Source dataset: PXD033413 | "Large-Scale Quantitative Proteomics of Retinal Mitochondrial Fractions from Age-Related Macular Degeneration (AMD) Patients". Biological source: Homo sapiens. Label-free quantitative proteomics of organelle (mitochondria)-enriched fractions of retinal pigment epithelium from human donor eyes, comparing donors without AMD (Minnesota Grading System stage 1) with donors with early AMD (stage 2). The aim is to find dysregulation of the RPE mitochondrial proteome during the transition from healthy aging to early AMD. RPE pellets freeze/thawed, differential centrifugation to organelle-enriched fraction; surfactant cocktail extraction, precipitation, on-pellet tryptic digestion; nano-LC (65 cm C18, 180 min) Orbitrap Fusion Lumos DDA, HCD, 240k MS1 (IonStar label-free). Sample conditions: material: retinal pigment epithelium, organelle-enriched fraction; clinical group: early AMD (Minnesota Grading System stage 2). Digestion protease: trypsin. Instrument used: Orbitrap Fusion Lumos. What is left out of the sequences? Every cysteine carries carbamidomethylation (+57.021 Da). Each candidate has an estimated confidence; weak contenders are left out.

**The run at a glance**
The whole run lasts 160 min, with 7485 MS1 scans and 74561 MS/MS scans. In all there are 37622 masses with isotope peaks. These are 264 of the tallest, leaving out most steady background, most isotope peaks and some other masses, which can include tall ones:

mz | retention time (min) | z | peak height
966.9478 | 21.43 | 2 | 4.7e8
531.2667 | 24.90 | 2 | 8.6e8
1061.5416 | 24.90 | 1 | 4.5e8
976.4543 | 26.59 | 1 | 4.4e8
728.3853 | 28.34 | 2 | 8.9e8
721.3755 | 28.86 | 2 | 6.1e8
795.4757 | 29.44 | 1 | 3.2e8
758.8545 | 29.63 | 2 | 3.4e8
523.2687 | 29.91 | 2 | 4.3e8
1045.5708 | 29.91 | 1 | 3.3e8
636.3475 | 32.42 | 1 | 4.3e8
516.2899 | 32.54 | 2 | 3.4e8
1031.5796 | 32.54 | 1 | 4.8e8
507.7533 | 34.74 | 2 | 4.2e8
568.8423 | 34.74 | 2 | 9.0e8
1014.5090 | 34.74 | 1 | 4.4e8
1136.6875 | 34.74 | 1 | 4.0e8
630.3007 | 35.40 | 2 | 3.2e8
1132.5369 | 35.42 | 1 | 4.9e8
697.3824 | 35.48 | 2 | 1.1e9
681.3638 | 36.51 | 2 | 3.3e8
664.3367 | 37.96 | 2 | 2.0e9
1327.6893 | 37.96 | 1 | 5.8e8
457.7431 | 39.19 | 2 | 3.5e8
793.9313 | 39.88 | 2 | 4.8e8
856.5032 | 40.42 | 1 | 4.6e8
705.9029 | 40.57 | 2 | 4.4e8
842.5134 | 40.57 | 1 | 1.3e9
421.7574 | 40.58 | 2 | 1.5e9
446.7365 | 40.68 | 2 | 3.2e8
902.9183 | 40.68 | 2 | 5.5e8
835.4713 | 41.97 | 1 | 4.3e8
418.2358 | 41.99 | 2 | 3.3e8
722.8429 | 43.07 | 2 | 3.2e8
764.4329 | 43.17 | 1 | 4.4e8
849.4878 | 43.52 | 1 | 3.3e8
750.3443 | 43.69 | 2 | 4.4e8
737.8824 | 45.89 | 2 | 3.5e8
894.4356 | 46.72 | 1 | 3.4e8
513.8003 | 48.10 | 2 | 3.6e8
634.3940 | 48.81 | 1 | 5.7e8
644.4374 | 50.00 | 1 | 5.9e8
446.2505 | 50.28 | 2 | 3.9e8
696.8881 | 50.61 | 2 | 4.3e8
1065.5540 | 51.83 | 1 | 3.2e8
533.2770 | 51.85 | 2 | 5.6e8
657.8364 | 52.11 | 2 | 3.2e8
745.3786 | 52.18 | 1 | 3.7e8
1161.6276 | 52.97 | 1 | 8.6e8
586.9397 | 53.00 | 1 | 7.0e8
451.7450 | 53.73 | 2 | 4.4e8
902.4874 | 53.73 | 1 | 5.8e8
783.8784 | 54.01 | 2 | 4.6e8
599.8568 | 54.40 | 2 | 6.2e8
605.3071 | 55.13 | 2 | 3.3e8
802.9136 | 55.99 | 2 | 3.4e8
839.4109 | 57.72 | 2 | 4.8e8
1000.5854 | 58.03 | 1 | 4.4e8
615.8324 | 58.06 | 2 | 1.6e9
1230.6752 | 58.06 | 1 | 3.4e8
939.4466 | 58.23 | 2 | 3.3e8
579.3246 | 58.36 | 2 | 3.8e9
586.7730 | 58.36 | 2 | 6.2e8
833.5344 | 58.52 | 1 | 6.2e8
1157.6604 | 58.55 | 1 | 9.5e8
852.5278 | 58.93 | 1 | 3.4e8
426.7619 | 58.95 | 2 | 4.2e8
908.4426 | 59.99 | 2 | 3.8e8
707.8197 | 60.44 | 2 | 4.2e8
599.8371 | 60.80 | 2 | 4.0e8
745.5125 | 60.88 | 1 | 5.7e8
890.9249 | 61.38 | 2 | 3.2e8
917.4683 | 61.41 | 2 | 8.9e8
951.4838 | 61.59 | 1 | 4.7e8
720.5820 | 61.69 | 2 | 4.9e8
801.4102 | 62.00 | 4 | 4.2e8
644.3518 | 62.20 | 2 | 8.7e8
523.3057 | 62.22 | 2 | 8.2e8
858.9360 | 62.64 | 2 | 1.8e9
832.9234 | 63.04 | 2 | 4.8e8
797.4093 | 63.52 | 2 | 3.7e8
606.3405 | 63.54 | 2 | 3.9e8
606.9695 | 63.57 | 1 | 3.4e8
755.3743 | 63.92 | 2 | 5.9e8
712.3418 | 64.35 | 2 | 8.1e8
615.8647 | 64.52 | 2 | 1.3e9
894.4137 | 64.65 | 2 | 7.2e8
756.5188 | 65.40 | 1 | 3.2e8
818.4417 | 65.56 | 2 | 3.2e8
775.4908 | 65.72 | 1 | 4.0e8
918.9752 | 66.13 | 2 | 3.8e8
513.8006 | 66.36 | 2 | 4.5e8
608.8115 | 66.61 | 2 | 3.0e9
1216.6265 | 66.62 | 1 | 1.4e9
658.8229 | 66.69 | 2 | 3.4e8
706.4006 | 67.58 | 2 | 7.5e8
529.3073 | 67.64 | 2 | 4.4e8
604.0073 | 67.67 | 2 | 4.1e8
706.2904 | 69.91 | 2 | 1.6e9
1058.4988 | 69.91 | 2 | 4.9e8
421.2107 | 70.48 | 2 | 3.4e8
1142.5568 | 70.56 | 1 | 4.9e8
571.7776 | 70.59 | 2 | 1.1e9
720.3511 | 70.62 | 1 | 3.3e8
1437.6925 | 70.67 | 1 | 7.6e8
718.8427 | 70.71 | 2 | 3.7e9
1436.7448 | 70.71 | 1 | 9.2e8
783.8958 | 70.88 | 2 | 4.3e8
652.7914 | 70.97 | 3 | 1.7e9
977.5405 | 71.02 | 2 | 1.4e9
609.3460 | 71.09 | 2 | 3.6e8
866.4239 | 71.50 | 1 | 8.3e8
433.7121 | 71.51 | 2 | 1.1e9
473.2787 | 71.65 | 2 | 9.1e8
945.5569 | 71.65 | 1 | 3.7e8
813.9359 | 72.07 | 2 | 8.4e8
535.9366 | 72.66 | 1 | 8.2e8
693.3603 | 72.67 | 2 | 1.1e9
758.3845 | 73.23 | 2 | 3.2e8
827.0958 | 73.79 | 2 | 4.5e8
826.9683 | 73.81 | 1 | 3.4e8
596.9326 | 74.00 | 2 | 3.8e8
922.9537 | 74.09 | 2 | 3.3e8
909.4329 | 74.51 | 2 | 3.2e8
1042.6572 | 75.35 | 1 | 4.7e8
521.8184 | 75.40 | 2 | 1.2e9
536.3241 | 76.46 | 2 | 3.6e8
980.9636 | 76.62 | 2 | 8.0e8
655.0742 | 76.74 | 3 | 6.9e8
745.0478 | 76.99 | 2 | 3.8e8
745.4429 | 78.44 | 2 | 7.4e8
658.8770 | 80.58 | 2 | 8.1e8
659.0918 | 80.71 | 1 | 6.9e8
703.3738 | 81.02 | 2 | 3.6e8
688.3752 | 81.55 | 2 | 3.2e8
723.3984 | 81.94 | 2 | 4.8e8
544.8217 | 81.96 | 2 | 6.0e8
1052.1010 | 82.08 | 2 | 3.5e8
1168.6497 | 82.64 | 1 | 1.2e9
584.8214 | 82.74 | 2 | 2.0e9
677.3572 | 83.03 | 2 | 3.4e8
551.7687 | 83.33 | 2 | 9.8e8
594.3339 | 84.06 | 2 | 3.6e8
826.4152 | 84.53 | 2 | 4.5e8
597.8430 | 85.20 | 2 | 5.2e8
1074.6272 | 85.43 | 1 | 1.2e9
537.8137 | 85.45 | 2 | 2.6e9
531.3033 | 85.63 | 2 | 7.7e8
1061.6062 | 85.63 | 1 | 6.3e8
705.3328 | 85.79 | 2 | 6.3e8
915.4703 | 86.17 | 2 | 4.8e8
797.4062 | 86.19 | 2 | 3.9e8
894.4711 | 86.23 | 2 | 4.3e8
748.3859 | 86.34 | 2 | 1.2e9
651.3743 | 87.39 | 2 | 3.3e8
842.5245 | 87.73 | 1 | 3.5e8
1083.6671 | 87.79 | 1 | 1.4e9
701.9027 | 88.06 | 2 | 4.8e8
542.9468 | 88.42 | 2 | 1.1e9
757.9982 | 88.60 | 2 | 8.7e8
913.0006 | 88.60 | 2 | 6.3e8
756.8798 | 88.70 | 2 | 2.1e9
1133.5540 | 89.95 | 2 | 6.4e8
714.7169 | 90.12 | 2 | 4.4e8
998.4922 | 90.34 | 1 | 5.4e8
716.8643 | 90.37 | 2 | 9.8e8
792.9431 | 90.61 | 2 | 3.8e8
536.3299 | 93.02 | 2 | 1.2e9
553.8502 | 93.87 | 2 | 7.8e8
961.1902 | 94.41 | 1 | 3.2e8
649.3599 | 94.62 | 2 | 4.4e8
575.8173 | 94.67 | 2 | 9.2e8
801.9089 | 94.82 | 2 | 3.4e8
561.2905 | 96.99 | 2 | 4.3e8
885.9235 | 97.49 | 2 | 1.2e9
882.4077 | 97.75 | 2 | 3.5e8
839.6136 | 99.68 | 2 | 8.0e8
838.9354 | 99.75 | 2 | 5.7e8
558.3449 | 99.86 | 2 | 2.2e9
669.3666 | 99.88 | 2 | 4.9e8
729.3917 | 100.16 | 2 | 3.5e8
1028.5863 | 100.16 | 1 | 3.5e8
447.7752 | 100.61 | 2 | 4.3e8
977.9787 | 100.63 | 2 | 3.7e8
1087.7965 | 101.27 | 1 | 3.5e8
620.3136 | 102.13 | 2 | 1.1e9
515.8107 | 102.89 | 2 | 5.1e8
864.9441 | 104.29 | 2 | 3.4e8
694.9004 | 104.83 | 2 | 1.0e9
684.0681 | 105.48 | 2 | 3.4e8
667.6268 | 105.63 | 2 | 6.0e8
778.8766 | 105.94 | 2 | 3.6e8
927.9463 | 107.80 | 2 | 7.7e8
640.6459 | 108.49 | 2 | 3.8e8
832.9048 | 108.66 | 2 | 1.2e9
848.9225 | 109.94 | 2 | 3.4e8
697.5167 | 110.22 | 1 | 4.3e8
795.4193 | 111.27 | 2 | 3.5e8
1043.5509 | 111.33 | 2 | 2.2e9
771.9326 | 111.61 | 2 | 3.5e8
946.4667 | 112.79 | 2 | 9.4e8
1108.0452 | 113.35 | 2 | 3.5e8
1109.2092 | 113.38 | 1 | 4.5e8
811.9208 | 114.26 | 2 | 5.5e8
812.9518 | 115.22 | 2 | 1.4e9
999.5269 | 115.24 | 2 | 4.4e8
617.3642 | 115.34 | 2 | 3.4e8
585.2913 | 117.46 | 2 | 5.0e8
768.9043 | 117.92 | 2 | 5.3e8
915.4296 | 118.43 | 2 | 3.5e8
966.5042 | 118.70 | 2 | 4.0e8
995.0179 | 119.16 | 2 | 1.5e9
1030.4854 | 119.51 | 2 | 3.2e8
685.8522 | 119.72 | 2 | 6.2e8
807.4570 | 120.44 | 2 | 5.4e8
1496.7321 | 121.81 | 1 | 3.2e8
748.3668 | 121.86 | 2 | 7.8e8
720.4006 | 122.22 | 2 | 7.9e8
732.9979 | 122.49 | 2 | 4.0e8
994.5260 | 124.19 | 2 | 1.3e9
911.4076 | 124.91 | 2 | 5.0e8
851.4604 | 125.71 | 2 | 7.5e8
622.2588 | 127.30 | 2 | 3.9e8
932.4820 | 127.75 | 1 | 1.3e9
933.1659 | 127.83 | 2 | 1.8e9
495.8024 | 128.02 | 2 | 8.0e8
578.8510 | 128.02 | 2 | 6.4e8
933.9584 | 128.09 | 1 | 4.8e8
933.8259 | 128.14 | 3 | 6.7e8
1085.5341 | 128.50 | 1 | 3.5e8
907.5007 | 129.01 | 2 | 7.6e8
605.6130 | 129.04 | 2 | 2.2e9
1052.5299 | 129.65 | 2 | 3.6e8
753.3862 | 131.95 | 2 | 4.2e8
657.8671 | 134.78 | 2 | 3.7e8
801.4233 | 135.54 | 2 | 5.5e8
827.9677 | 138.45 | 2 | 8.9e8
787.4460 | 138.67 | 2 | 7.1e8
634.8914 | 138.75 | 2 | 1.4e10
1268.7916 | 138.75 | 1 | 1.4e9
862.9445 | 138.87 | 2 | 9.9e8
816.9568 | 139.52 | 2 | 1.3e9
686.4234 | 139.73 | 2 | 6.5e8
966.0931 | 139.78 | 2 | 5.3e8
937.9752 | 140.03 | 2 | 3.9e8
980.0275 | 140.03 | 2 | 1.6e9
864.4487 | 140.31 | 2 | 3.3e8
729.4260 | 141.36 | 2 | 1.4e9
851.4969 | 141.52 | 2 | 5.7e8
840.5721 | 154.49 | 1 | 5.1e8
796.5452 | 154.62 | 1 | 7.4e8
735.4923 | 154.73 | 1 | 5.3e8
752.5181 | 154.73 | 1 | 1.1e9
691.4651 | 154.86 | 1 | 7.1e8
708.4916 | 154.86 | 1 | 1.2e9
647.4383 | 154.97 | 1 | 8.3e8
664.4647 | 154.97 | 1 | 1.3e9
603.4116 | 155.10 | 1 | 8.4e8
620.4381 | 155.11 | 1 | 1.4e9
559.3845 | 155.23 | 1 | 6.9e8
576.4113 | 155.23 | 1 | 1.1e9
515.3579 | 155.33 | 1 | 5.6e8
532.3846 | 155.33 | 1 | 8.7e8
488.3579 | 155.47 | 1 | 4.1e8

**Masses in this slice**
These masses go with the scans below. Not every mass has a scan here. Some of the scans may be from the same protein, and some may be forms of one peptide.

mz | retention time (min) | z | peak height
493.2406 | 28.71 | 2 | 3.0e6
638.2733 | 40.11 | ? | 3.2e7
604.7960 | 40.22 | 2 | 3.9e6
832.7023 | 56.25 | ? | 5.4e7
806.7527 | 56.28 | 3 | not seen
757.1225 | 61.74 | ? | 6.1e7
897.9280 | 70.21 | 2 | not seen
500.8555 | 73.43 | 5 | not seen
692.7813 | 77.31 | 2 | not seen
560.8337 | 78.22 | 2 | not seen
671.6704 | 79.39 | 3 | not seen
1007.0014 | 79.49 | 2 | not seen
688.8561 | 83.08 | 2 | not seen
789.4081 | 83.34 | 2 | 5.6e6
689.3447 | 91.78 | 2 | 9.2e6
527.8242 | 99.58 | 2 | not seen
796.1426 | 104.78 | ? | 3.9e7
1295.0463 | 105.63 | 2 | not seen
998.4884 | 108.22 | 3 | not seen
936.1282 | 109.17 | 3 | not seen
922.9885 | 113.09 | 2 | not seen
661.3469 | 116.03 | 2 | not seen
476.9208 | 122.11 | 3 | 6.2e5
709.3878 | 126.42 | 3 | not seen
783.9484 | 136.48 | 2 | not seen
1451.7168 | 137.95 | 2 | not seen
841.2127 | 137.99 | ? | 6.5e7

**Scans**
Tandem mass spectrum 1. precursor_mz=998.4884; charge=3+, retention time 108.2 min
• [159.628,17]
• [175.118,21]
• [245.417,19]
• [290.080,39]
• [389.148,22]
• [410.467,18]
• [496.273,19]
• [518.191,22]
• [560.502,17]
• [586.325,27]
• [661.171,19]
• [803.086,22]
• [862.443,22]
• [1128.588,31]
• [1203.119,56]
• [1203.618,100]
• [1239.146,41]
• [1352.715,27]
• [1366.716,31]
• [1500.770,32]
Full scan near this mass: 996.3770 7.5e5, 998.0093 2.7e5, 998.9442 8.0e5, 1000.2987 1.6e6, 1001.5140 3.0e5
Annotation: 175.118 (y1); 1128.588 (y10); 1203.119 (y21^2+); 1352.715 (y24^2+); 290.080 (b2); 389.148 (b3); 518.191 (b4); 1203.618 (y21^2+ 13C)
Proposed sequence: CEVEAPGPVHVYWLLDGAPVQDTERR
Confidence in the match: low, 60%

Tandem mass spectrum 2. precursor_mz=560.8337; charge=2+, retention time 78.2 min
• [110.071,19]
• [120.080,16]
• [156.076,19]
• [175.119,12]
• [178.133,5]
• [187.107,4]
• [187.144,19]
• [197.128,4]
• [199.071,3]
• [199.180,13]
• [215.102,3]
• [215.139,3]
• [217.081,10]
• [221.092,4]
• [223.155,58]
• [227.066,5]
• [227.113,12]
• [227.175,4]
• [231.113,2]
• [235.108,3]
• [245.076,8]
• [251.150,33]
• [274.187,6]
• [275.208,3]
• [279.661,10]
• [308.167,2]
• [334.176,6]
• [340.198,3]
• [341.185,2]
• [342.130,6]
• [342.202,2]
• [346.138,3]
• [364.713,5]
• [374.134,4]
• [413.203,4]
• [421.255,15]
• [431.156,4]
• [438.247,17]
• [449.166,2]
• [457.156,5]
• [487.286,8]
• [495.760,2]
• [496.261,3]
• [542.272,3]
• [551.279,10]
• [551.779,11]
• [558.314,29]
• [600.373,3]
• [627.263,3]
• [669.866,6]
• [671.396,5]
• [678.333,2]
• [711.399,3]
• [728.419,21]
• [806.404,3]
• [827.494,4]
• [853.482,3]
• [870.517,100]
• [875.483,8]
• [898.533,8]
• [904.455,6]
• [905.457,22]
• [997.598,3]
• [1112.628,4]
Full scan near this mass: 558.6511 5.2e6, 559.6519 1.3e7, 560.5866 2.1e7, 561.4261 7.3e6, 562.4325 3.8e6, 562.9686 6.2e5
Annotation: 175.119 (y1); 870.517 (y7); 251.150 (b2); 853.482 (y7-17); 223.155 (a2); 110.071 (imm H)
Proposed sequence: HIPVSWLIR
Confidence in the match: medium, 75%

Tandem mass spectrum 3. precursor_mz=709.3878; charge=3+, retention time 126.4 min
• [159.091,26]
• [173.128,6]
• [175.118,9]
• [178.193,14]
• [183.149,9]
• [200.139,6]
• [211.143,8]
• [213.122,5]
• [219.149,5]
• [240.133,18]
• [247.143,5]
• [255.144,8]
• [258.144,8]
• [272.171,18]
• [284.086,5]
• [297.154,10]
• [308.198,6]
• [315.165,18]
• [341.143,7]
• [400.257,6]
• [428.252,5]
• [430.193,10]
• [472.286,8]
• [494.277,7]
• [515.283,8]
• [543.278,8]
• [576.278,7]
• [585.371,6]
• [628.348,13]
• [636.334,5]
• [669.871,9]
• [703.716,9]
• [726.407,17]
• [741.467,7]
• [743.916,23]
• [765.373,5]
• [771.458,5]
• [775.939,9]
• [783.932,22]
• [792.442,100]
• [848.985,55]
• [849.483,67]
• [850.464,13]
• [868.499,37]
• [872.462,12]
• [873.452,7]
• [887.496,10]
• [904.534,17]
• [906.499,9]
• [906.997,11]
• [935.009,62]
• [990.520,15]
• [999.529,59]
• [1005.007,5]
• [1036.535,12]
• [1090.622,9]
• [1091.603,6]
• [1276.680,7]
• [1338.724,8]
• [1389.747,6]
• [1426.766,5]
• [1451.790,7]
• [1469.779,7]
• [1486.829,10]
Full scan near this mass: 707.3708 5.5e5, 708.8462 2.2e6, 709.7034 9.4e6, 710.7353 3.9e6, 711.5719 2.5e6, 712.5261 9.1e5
Annotation: 175.118 (y1); 272.171 (y2); 741.467 (y6); 904.534 (y7); 1090.622 (y8); 1276.680 (y9); 1486.829 (y11); 743.916 (y11^2+); 792.442 (y12^2+); 848.985 (y13^2+); 906.499 (y14^2+); 935.009 (y15^2+); 999.529 (y16^2+); 258.144 (b2); 315.165 (b3); 430.193 (b4); 543.278 (b5); 850.464 (b8); 1036.535 (b9); 255.144 (y2-17); 783.932 (y12-17^2+); 990.520 (y16-18^2+); 240.133 (b2-18); 297.154 (b3-18); 515.283 (a5); 703.716 (precursor-17^3+); 183.149 (internal LP-28); 211.143 (internal LP); 308.198 (internal LPP); 494.277 (internal PPLW); 159.091 (imm W); 849.483 (y13^2+ 13C); 906.997 (y14^2+ 13C)
Proposed sequence: KEGDLPPLWWYIVTRPR
Confidence in the match: high, 99%

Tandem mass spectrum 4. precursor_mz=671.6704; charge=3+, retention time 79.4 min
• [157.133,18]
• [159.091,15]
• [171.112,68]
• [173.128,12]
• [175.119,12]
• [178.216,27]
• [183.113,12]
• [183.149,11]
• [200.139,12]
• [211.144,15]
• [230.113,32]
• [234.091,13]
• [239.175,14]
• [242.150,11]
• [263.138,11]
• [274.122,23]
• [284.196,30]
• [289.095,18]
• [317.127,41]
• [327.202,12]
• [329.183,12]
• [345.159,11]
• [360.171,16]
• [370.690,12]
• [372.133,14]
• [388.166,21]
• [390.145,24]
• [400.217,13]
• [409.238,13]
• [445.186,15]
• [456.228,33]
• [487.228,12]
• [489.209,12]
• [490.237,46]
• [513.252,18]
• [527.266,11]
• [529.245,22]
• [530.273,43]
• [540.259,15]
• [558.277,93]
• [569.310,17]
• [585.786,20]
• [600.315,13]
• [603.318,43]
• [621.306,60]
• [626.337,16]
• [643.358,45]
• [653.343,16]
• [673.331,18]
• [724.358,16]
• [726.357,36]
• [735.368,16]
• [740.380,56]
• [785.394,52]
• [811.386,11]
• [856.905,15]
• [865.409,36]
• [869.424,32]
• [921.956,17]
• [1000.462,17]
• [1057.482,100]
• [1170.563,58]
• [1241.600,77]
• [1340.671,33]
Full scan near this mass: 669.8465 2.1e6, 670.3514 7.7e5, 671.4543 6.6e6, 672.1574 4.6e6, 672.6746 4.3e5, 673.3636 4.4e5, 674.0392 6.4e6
Annotation: 175.119 (y1); 490.237 (y4); 603.318 (y5); 740.380 (y6); 370.690 (y6^2+); 869.424 (y7); 1000.462 (y8); 1057.482 (y9); 529.245 (y9^2+); 1170.563 (y10); 585.786 (y10^2+); 1241.600 (y11); 621.306 (y11^2+); 1340.671 (y12); 785.394 (y14^2+); 865.409 (y15^2+); 921.956 (y16^2+); 171.112 (b2); 284.196 (b3); 673.331 (b6); 726.357 (y13-17^2+); 527.266 (b5-18); 230.113 (internal TQ); 242.150 (internal ALG); 274.122 (internal LC); 329.183 (internal TQV); 345.159 (internal ALC); 372.133 (internal CTQ-18); 390.145 (internal CTQ); 400.217 (internal TQVA); 489.209 (internal CTQV)
Proposed sequence: VALCTQVALGMEHLSNNR
Confidence in the match: high, 99%

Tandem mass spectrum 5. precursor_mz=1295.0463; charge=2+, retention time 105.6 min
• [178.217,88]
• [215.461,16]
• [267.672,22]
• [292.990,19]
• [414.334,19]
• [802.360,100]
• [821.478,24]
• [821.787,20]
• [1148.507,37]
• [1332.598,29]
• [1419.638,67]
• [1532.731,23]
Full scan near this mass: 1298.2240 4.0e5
Annotation: 802.360 (y7); 1148.507 (y10); 1332.598 (y12); 1419.638 (y13); 1532.731 (y14)
Proposed sequence: CDNNQYFDISALSCVPCGANQR
Confidence in the match: low, 60%

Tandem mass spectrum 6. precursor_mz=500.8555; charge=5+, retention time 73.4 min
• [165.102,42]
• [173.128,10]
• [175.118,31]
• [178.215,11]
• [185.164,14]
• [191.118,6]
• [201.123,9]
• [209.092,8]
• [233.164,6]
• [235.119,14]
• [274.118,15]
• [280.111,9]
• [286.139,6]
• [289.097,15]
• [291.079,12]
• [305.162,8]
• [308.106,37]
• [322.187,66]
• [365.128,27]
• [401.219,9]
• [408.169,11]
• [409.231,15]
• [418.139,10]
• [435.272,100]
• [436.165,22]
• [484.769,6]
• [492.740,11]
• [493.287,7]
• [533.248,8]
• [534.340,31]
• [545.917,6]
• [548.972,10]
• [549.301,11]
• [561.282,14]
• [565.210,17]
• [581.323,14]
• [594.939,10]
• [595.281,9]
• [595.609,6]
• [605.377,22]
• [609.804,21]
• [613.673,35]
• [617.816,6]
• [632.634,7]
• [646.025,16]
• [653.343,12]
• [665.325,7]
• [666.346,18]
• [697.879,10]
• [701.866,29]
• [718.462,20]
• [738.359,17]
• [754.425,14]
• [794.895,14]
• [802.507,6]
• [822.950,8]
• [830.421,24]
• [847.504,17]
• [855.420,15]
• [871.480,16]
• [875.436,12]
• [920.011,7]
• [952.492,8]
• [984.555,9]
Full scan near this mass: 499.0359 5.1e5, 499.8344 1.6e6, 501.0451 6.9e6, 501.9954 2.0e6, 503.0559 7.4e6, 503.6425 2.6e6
Annotation: 175.118 (y1); 322.187 (y2); 435.272 (y3); 534.340 (y4); 605.377 (y5); 718.462 (y6); 847.504 (y7); 984.555 (y8); 697.879 (y12^2+); 754.425 (y13^2+); 822.950 (y14^2+); 548.972 (y14^3+); 871.480 (y15^2+); 581.323 (y15^3+); 920.011 (y16^2+); 613.673 (y16^3+); 646.025 (y17^3+); 308.106 (b2); 365.128 (b3); 436.165 (b4); 565.210 (b5); 594.939 (b16^3+); 632.634 (b17^3+); 305.162 (y2-17); 280.111 (a2); 408.169 (a4); 235.119 (internal PH); 289.097 (internal CGA); 418.139 (internal CGAE); 549.301 (y14^3+ 13C)
Proposed sequence: FCGAEPPPHLVSSHHELAVLFR
Confidence in the match: high, 99%

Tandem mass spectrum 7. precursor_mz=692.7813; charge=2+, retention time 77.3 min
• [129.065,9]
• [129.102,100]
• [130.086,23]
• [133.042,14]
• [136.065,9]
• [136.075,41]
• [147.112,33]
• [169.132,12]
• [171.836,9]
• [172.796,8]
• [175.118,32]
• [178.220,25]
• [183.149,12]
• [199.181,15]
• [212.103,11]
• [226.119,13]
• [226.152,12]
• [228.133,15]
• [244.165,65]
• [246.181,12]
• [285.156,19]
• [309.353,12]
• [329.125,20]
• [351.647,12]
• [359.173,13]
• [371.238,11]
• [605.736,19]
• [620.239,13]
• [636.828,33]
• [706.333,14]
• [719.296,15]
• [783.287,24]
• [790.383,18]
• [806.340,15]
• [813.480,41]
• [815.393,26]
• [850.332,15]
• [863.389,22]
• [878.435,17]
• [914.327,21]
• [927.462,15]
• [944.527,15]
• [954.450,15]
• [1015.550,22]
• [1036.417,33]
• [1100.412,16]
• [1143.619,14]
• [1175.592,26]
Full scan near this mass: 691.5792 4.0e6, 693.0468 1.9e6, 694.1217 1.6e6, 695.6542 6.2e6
Annotation: 175.118 (y1); 783.287 (y5); 914.327 (y6); 1100.412 (y7); 285.156 (b3); 850.332 (y6-64); 1036.417 (y7-64); 605.736 (y8-18^2+); 129.102 (a2); 133.042 (imm C(cam))
Proposed sequence: GVQWMCDM[+15.9949]WR
Confidence in the match: fairly high, 85%

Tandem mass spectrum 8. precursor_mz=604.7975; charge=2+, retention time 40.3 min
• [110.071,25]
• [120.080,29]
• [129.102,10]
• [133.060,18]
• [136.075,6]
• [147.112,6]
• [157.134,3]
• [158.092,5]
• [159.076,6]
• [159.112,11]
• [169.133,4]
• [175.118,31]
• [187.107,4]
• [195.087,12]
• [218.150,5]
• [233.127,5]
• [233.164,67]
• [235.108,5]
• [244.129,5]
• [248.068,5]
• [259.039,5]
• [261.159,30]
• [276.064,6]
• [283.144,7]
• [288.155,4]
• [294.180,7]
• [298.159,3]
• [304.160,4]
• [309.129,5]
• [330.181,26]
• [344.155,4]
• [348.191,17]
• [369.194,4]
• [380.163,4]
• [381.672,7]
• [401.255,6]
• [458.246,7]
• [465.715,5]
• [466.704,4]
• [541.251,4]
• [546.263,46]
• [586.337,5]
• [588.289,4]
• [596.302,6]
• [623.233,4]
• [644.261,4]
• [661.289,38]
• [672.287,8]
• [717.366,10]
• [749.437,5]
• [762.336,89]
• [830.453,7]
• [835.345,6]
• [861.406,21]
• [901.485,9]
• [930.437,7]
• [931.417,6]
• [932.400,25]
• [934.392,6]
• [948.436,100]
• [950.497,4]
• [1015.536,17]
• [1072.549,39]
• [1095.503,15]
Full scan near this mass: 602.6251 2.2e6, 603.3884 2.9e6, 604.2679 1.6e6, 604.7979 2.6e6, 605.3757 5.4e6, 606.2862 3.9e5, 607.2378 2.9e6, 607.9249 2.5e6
Annotation: 147.112 (y1); 948.436 (y9); 1095.503 (y10); 261.159 (b2); 129.102 (y1-18); 187.107 (y2-17); 931.417 (y9-17); 465.715 (y9-18^2+); 233.164 (a2); 120.080 (imm F)
Proposed sequence: IFVNQDSNSGK
Confidence in the match: low, 55%
Probable second peptide in the scan: HGNALWLNER, 2+, precursor 605.31. Ions: 175.118 (y1); 195.087 (b2); 304.160 (y2); 309.129 (b3); 717.366 (y5); 830.453 (y6); 901.485 (y7); 1015.536 (y8); 1072.549 (y9)

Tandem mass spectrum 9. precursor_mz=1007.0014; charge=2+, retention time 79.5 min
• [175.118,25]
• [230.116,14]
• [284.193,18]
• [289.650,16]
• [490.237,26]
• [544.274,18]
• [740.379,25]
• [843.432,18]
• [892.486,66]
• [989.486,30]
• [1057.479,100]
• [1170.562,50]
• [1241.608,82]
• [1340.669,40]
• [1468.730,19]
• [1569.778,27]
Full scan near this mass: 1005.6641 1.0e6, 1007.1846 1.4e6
The same neutral mass as scan 4, in a different charge state and at about the same time. Shared peaks include that scan's b3, y1, y4, y6, y9, y10, y11 and y12.
Annotation: 175.118 (y1); 490.237 (y4); 740.379 (y6); 1057.479 (y9); 1170.562 (y10); 1241.608 (y11); 1340.669 (y12); 1468.730 (y13); 1569.778 (y14); 284.193 (b3); 843.432 (b8)
Proposed sequence: VALCTQVALGMEHLSNNR
Confidence in the match: high, 99%

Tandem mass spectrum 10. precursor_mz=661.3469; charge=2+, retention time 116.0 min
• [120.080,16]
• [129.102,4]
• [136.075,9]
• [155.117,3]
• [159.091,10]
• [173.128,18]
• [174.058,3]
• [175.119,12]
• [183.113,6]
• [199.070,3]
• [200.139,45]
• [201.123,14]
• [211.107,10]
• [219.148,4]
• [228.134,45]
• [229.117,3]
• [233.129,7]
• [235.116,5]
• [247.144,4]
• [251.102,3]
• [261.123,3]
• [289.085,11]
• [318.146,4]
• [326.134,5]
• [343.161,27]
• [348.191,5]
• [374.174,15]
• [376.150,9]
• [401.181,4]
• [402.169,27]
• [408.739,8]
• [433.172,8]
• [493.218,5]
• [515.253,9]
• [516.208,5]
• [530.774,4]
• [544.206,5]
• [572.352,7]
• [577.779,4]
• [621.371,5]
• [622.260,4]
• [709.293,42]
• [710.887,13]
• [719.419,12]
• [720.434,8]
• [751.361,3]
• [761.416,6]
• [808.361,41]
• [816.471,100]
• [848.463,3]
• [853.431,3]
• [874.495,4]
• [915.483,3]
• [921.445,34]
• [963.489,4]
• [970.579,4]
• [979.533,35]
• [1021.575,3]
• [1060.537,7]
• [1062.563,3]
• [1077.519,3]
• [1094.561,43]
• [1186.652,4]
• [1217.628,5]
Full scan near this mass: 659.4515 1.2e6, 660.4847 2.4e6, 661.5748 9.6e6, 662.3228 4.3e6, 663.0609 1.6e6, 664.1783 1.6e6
Annotation: none made
Proposed sequence: no peptide assigned

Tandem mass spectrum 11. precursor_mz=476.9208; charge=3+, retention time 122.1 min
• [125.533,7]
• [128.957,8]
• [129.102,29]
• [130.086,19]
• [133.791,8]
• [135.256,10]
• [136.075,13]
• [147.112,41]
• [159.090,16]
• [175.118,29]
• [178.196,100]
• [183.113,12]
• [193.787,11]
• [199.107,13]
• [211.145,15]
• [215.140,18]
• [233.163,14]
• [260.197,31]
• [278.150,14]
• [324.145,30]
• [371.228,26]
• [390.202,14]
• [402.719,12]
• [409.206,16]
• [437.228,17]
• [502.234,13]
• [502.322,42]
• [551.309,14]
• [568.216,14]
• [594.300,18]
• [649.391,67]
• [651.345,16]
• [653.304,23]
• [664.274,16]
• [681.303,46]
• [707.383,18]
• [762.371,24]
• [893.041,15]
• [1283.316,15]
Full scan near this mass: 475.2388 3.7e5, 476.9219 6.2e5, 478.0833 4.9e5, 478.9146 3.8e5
Annotation: 147.112 (y1); 260.197 (y2); 502.322 (y4); 649.391 (y5); 324.145 (b2); 437.228 (b3); 681.303 (b5); 129.102 (y1-18); 130.086 (y1-17); 371.228 (y3-18); 653.304 (a5); 390.202 (internal FLE); 159.090 (imm W)
Proposed sequence: WHLDEVFLELK
Confidence in the match: high, 99%

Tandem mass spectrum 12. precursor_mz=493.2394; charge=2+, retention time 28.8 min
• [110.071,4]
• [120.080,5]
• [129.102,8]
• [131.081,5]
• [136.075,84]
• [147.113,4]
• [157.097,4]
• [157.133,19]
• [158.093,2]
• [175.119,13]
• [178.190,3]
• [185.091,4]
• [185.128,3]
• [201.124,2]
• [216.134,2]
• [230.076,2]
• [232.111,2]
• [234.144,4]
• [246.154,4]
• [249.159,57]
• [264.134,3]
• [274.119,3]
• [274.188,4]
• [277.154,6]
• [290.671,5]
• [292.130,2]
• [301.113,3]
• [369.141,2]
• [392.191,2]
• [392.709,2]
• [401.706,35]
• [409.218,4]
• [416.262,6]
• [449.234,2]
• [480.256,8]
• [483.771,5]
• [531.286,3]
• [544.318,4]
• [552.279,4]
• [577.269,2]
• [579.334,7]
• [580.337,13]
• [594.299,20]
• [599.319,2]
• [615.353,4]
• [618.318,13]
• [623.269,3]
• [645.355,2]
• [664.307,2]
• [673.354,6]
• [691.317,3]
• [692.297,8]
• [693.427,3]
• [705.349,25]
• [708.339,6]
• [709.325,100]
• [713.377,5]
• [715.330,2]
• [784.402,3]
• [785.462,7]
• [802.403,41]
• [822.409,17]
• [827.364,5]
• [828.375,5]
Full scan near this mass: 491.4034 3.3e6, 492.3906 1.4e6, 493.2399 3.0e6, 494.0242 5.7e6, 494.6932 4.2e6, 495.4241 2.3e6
Annotation: 175.119 (y1); 246.154 (y2); 409.218 (y3); 480.256 (y4); 594.299 (y5); 709.325 (y6); 822.409 (y7); 277.154 (b2); 158.093 (y1-17); 392.191 (y3-17); 691.317 (y6-18); 692.297 (y6-17); 249.159 (a2); 230.076 (internal S[+27.9949]N); 301.113 (internal S[+27.9949]NA); 136.075 (imm Y)
Proposed sequence: YLS[+27.9949]NAYAR
Confidence in the match: fairly high, 90%

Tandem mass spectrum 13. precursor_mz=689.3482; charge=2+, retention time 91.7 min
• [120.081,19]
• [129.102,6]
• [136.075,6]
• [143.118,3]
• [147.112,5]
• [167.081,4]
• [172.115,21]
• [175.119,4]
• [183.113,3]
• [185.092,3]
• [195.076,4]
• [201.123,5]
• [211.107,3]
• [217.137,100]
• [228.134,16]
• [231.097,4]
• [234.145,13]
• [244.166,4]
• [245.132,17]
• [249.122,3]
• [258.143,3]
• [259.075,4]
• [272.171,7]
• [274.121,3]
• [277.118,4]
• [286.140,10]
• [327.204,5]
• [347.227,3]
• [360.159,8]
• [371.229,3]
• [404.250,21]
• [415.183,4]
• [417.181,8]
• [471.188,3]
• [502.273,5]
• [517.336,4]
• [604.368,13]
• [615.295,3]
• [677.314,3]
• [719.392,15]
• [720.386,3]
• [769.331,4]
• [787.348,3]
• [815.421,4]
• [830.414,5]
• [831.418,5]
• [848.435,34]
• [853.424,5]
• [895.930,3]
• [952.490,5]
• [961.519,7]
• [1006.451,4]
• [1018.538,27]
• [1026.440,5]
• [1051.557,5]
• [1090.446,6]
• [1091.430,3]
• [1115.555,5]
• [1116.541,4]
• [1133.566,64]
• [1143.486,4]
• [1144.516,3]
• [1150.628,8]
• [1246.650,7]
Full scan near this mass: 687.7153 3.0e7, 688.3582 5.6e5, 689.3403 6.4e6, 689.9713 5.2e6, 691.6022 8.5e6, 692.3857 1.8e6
Annotation: 147.112 (y1); 234.145 (y2); 347.227 (y3); 404.250 (y4); 517.336 (y5); 604.368 (y6); 719.392 (y7); 848.435 (y8); 961.519 (y9); 1018.538 (y10); 1133.566 (y11); 1246.650 (y12); 245.132 (b2); 360.159 (b3); 417.181 (b4); 129.102 (y1-18); 831.418 (y8-17); 1115.555 (y11-18); 1116.541 (y11-17); 217.137 (a2); 183.113 (internal SI-18); 201.123 (internal SI); 258.143 (internal SIG); 286.140 (internal LN[+0.9840]G); 371.229 (internal SIGL); 415.183 (internal N[+0.9840]GLE)
Proposed sequence: MLN[+0.9840]GLEDSIGLSK
Confidence in the match: high, 99%

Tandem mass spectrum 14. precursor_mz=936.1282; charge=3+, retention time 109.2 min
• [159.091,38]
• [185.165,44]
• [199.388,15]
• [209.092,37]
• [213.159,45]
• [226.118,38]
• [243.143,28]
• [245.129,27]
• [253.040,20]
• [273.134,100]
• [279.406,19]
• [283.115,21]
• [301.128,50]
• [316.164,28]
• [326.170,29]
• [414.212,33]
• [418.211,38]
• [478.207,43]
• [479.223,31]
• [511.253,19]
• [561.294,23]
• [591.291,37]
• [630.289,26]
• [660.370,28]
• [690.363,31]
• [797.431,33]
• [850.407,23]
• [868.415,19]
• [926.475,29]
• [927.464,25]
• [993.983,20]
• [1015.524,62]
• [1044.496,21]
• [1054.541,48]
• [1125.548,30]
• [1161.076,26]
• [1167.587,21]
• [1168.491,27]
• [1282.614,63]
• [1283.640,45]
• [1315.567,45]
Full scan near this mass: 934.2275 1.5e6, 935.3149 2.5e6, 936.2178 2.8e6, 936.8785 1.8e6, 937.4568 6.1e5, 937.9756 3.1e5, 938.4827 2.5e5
Annotation: 561.294 (y5); 660.370 (y6); 797.431 (y7); 926.475 (y8); 1054.541 (y9); 850.407 (y15^2+); 993.983 (y18^2+); 1282.614 (y23^2+); 243.143 (b2); 245.129 (y2-17); 226.118 (b2-17); 868.415 (b16-17^2+); 316.164 (internal PFA); 159.091 (imm W)
Proposed sequence: NKPFAYVSEAASTSWLQEHVADLSR
Confidence in the match: fairly high, 90%

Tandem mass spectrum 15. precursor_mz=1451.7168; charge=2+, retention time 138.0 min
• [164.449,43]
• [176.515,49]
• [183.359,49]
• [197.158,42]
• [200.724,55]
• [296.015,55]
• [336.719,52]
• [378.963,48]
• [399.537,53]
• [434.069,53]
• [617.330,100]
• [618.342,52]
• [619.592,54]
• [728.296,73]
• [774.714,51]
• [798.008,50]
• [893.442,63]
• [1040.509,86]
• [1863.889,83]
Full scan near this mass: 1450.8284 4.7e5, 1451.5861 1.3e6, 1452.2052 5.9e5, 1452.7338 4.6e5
Annotation: 617.330 (y5); 893.442 (b9); 1040.509 (b10)
Proposed sequence: GETHQGIGLFPSNFVTADLTAEPEMIK
Confidence in the match: low, 60%

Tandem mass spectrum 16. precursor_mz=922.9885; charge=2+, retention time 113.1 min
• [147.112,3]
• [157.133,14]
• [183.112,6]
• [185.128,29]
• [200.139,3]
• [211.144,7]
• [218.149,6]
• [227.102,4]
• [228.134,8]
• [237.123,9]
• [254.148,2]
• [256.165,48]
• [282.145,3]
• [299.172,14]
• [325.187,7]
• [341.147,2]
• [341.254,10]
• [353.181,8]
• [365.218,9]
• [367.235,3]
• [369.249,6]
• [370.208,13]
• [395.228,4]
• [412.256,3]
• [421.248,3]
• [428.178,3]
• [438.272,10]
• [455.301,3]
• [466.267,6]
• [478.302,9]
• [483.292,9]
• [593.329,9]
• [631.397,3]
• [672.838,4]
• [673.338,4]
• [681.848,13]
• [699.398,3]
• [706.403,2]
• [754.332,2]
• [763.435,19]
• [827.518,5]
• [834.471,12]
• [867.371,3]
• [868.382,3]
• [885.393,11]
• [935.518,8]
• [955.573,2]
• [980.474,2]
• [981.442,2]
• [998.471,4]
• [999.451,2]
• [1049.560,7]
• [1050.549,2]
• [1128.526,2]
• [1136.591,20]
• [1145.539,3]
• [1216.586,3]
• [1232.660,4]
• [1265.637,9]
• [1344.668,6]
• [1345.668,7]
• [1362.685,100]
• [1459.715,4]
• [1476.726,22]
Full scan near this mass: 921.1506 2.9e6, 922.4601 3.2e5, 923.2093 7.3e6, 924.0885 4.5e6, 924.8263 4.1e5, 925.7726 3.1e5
Annotation: 147.112 (y1); 218.149 (y2); 365.218 (y3); 478.302 (y4); 593.329 (y5); 763.435 (y7); 834.471 (y8); 935.518 (y9); 1049.560 (y10); 1136.591 (y11); 1265.637 (y12); 1362.685 (y13); 681.848 (y13^2+); 1476.726 (y14); 185.128 (b2); 256.165 (b3); 369.249 (b4); 483.292 (b5); 200.139 (y2-18); 1344.668 (y13-18); 1345.668 (y13-17); 672.838 (y13-18^2+); 673.338 (y13-17^2+); 1459.715 (y14-17); 466.267 (b5-17); 157.133 (a2); 341.254 (a4); 455.301 (a5); 227.102 (internal PE); 228.134 (internal LN); 299.172 (internal ALN); 325.187 (internal LNP); 341.147 (internal NPE); 370.208 (internal AALN); 428.178 (internal NPES)
Proposed sequence: LAALNPESNTAGLDIFAK
Confidence in the match: high, 99%

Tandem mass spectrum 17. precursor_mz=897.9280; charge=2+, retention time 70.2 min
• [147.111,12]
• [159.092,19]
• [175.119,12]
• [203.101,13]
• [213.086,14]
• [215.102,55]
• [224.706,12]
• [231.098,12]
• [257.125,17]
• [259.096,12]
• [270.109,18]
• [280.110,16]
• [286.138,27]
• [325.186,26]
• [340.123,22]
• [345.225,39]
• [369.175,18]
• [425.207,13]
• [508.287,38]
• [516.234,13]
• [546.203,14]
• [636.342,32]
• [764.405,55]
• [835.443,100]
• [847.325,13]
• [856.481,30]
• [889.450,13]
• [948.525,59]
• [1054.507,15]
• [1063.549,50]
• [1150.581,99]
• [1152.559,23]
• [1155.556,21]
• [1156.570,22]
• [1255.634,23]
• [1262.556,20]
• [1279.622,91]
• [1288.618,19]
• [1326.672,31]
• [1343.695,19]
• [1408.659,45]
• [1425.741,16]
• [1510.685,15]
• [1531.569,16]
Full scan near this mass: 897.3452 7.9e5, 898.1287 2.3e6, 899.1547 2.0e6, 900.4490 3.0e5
Annotation: none made
Proposed sequence: unknown

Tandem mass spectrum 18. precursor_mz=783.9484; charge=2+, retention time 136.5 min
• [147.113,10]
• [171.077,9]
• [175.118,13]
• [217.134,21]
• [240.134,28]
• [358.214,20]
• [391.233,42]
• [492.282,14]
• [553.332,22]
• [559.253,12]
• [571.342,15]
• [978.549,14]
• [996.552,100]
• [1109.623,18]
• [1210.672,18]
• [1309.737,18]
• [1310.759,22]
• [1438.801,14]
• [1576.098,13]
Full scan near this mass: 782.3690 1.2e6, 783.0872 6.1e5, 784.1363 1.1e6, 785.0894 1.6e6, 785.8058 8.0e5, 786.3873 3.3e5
Annotation: 147.113 (y1); 391.233 (y3); 492.282 (y4); 996.552 (y8); 1109.623 (y9); 1210.672 (y10); 1309.737 (y11); 1438.801 (y12); 571.342 (b5); 978.549 (y8-18); 240.134 (b2-18); 553.332 (b5-18); 358.214 (internal LPF)
Proposed sequence: KEVTLPFLFTPFK
Confidence in the match: high, 99%

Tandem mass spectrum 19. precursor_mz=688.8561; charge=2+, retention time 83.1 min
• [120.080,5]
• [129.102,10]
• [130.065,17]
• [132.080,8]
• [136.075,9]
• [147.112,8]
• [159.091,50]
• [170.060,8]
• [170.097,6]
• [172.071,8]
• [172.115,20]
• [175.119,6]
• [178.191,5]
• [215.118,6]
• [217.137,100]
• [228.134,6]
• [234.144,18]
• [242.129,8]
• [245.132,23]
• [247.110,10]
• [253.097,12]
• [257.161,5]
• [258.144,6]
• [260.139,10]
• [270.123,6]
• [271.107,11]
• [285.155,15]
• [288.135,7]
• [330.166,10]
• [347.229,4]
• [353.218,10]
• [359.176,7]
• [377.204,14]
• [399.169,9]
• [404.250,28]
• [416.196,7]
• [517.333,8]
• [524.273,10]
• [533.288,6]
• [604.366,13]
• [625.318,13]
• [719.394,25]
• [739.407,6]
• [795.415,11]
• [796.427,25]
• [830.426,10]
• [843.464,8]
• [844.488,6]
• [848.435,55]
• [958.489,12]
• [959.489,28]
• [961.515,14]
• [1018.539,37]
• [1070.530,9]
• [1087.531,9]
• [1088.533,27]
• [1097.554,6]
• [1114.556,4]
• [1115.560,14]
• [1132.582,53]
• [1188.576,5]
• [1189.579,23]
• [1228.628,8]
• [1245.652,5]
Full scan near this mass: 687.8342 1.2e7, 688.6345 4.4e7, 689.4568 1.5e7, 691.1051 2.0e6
Relative to scan 13, the neutral mass is about 0.98 Da lighter. The peaks in common include scan 13's y3, y4, y5, y6, y7, y8, y9 and y10. Shifted by that mass: scan 13's b3 to 359.176, b4 to 416.196, y11 to 1132.582.
Annotation: 147.112 (y1); 234.144 (y2); 347.229 (y3); 404.250 (y4); 517.333 (y5); 604.366 (y6); 719.394 (y7); 848.435 (y8); 961.515 (y9); 1018.539 (y10); 1132.582 (y11); 245.132 (b2); 359.176 (b3); 416.196 (b4); 129.102 (y1-18); 830.426 (y8-18); 1115.560 (y11-17); 399.169 (b4-17); 217.137 (a2); 172.071 (internal NG); 228.134 (internal LN); 258.144 (internal SIG); 285.155 (internal LNG)
Proposed sequence: MLNGLEDSIGLSK
Confidence in the match: high, 99%
Probable second peptide in the scan: WTEYGLTFTEK, 2+, precursor 687.83. Ions: 288.135 (b2); 377.204 (y3); 524.273 (y4); 625.318 (y5); 958.489 (y8); 1087.531 (y9); 1188.576 (y10)

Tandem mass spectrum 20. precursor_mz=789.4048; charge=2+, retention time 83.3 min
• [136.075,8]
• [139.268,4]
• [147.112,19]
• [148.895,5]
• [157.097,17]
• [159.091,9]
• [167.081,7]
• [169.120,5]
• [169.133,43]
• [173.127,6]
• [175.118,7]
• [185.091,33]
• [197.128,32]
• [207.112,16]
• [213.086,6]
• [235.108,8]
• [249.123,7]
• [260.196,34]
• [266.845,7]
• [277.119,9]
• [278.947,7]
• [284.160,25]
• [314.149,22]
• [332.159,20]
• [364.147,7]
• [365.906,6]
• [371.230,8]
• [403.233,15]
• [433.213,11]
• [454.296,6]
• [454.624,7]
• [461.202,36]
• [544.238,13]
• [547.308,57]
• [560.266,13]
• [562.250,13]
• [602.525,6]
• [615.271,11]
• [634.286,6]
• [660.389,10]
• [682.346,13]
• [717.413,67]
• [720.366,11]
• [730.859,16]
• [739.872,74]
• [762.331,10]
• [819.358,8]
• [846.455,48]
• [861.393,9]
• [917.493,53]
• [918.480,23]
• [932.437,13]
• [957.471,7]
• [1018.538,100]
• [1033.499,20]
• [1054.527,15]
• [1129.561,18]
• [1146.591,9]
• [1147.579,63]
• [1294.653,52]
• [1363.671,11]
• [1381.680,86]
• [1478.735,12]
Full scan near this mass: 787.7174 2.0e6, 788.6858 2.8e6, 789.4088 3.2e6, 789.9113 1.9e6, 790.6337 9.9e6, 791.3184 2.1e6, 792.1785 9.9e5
Annotation: 147.112 (y1); 260.196 (y2); 547.308 (y5); 660.389 (y6); 717.413 (y7); 846.455 (y8); 917.493 (y9); 1018.538 (y10); 1147.579 (y11); 1294.653 (y12); 1381.680 (y13); 1478.735 (y14); 739.872 (y14^2+); 197.128 (b2); 284.160 (b3); 560.266 (b5); 861.393 (b8); 371.230 (y3-18); 1129.561 (y11-18); 1363.671 (y13-18); 682.346 (y13-18^2+); 730.859 (y14-18^2+); 169.133 (a2); 157.097 (internal PS-28); 167.081 (internal PS-18); 185.091 (internal PS); 207.112 (internal SF-28); 235.108 (internal SF); 249.123 (internal FE-28); 277.119 (internal FE); 314.149 (internal PSF-18); 332.159 (internal PSF); 364.147 (internal SFE); 461.202 (internal PSFE); 562.250 (internal PSFET)
Proposed sequence: VPSFETAEGIGTELK
Confidence in the match: high, 99%

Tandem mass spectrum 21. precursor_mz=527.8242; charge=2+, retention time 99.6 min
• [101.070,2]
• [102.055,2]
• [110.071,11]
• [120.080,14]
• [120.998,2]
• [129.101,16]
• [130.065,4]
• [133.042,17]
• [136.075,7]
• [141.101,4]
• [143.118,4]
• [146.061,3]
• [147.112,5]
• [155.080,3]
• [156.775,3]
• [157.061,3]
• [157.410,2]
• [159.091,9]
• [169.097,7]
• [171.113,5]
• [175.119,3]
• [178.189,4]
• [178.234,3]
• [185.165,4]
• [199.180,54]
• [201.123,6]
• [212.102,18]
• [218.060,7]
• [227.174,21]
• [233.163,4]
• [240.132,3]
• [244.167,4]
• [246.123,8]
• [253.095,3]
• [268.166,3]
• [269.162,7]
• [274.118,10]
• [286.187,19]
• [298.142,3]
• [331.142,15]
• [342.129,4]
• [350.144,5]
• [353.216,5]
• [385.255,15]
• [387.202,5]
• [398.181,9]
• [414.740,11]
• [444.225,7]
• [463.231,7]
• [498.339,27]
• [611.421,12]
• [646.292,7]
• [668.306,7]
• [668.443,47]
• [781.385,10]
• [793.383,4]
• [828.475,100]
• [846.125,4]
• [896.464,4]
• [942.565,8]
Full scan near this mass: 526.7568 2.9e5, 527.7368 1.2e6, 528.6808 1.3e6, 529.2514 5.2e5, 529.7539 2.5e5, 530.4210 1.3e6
Annotation: 286.187 (y2); 385.255 (y3); 498.339 (y4); 611.421 (y5); 668.443 (y6); 828.475 (y7); 414.740 (y7^2+); 227.174 (b2); 387.202 (b3); 444.225 (b4); 269.162 (y2-17); 199.180 (a2); 143.118 (internal GL-28); 171.113 (internal GL); 218.060 (internal CG); 331.142 (internal LCG); 133.042 (imm C(cam))
Proposed sequence: LLCGLLVPR[+14.0157]
Confidence in the match: medium, 75%

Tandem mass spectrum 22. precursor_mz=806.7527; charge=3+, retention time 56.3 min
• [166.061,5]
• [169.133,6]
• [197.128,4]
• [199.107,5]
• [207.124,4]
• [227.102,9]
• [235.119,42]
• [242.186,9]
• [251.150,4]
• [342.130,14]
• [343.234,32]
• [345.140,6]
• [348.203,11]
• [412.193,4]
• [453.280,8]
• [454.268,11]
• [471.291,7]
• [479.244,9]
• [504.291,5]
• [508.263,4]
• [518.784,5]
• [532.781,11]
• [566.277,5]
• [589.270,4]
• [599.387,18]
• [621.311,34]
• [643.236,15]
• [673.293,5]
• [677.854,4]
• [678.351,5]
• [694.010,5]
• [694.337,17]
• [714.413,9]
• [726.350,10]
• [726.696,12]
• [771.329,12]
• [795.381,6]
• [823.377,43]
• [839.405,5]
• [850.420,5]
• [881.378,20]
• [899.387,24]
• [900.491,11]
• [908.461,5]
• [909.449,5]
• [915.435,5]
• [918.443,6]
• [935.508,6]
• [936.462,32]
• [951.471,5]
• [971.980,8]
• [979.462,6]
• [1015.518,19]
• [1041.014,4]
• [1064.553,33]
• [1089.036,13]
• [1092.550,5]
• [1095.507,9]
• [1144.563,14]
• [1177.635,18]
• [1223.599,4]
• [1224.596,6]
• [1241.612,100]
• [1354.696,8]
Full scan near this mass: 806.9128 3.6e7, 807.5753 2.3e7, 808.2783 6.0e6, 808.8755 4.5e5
Annotation: 343.234 (y3); 471.291 (y4); 599.387 (y5); 714.413 (y6); 900.491 (y7); 1015.518 (y8); 508.263 (y8^2+); 1144.563 (y9); 1241.612 (y10); 621.311 (y10^2+); 1354.696 (y11); 677.854 (y11^2+); 915.435 (y15^2+); 971.980 (y16^2+); 694.010 (y17^3+); 1089.036 (y18^2+); 242.186 (b2); 935.508 (b8); 1064.553 (b9); 532.781 (b9^2+); 1177.635 (b10); 453.280 (y4-18); 454.268 (y4-17); 1223.599 (y10-18); 1224.596 (y10-17); 169.133 (internal PV-28); 197.128 (internal PV); 199.107 (internal PE-28); 207.124 (internal PH-28); 227.102 (internal PE); 235.119 (internal PH); 251.150 (internal HL); 342.130 (internal PED); 345.140 (internal SQE); 348.203 (internal PHL); 479.244 (internal PHLM); 566.277 (internal PHLMS); 643.236 (internal PEDWD); 694.337 (internal PHLMSQ); 771.329 (internal PEDWDK); 678.351 (y11^2+ 13C)
Proposed sequence: IKPHLMSQELPEDWDKQPVK
Confidence in the match: high, 99%

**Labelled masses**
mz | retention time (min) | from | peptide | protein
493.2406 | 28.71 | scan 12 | YLS[+27.9949]NAYAR | CLIC1
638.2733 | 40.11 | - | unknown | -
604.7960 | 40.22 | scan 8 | IFVNQDSNSGK (uncertain) | TMEM67, if the peptide is right
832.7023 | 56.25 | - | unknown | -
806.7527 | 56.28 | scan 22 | IKPHLMSQELPEDWDKQPVK | P4HB
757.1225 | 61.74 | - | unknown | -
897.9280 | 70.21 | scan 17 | unknown | -
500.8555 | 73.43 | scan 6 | FCGAEPPPHLVSSHHELAVLFR | MFRP
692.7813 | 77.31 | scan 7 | GVQWMCDM[+15.9949]WR | MFRP
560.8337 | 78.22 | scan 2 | HIPVSWLIR (uncertain) | NAAA, if the peptide is right
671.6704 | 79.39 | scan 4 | VALCTQVALGMEHLSNNR | PTK7
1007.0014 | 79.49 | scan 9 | VALCTQVALGMEHLSNNR | PTK7
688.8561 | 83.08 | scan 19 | MLNGLEDSIGLSK | LRPPRC
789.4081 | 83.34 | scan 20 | VPSFETAEGIGTELK | SLC30A9
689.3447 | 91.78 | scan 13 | MLN[+0.9840]GLEDSIGLSK | LRPPRC
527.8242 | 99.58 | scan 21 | LLCGLLVPR[+14.0157] (uncertain) | MFRP, if the peptide is right
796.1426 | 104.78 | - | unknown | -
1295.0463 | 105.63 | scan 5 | CDNNQYFDISALSCVPCGANQR (uncertain) | TMEM67, if the peptide is right
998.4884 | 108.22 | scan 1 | CEVEAPGPVHVYWLLDGAPVQDTERR (uncertain) | PTK7, if the peptide is right
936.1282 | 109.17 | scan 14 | NKPFAYVSEAASTSWLQEHVADLSR | SLC30A6
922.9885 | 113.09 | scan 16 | LAALNPESNTAGLDIFAK | CLIC1
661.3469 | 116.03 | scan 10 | unknown | -
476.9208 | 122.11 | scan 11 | WHLDEVFLELK | COA1
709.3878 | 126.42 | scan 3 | KEGDLPPLWWYIVTRPR | NDUFB9
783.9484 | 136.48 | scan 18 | KEVTLPFLFTPFK | PIGN
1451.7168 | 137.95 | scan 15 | GETHQGIGLFPSNFVTADLTAEPEMIK (uncertain) | STAM, if the peptide is right
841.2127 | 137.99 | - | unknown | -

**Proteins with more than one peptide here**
- Scans 6 and 7: 2 peptides of Membrane frizzled-related protein (MFRP, Q9BY79). These scans cover residues 376-397 and 435-444 of its 579 residues. Scan 21 may belong here too.
- Scans 12 and 16: 2 peptides of Chloride intracellular channel protein 1 (CLIC1, O00299). These scans cover residues 96-113 and 209-216 of its 241 residues.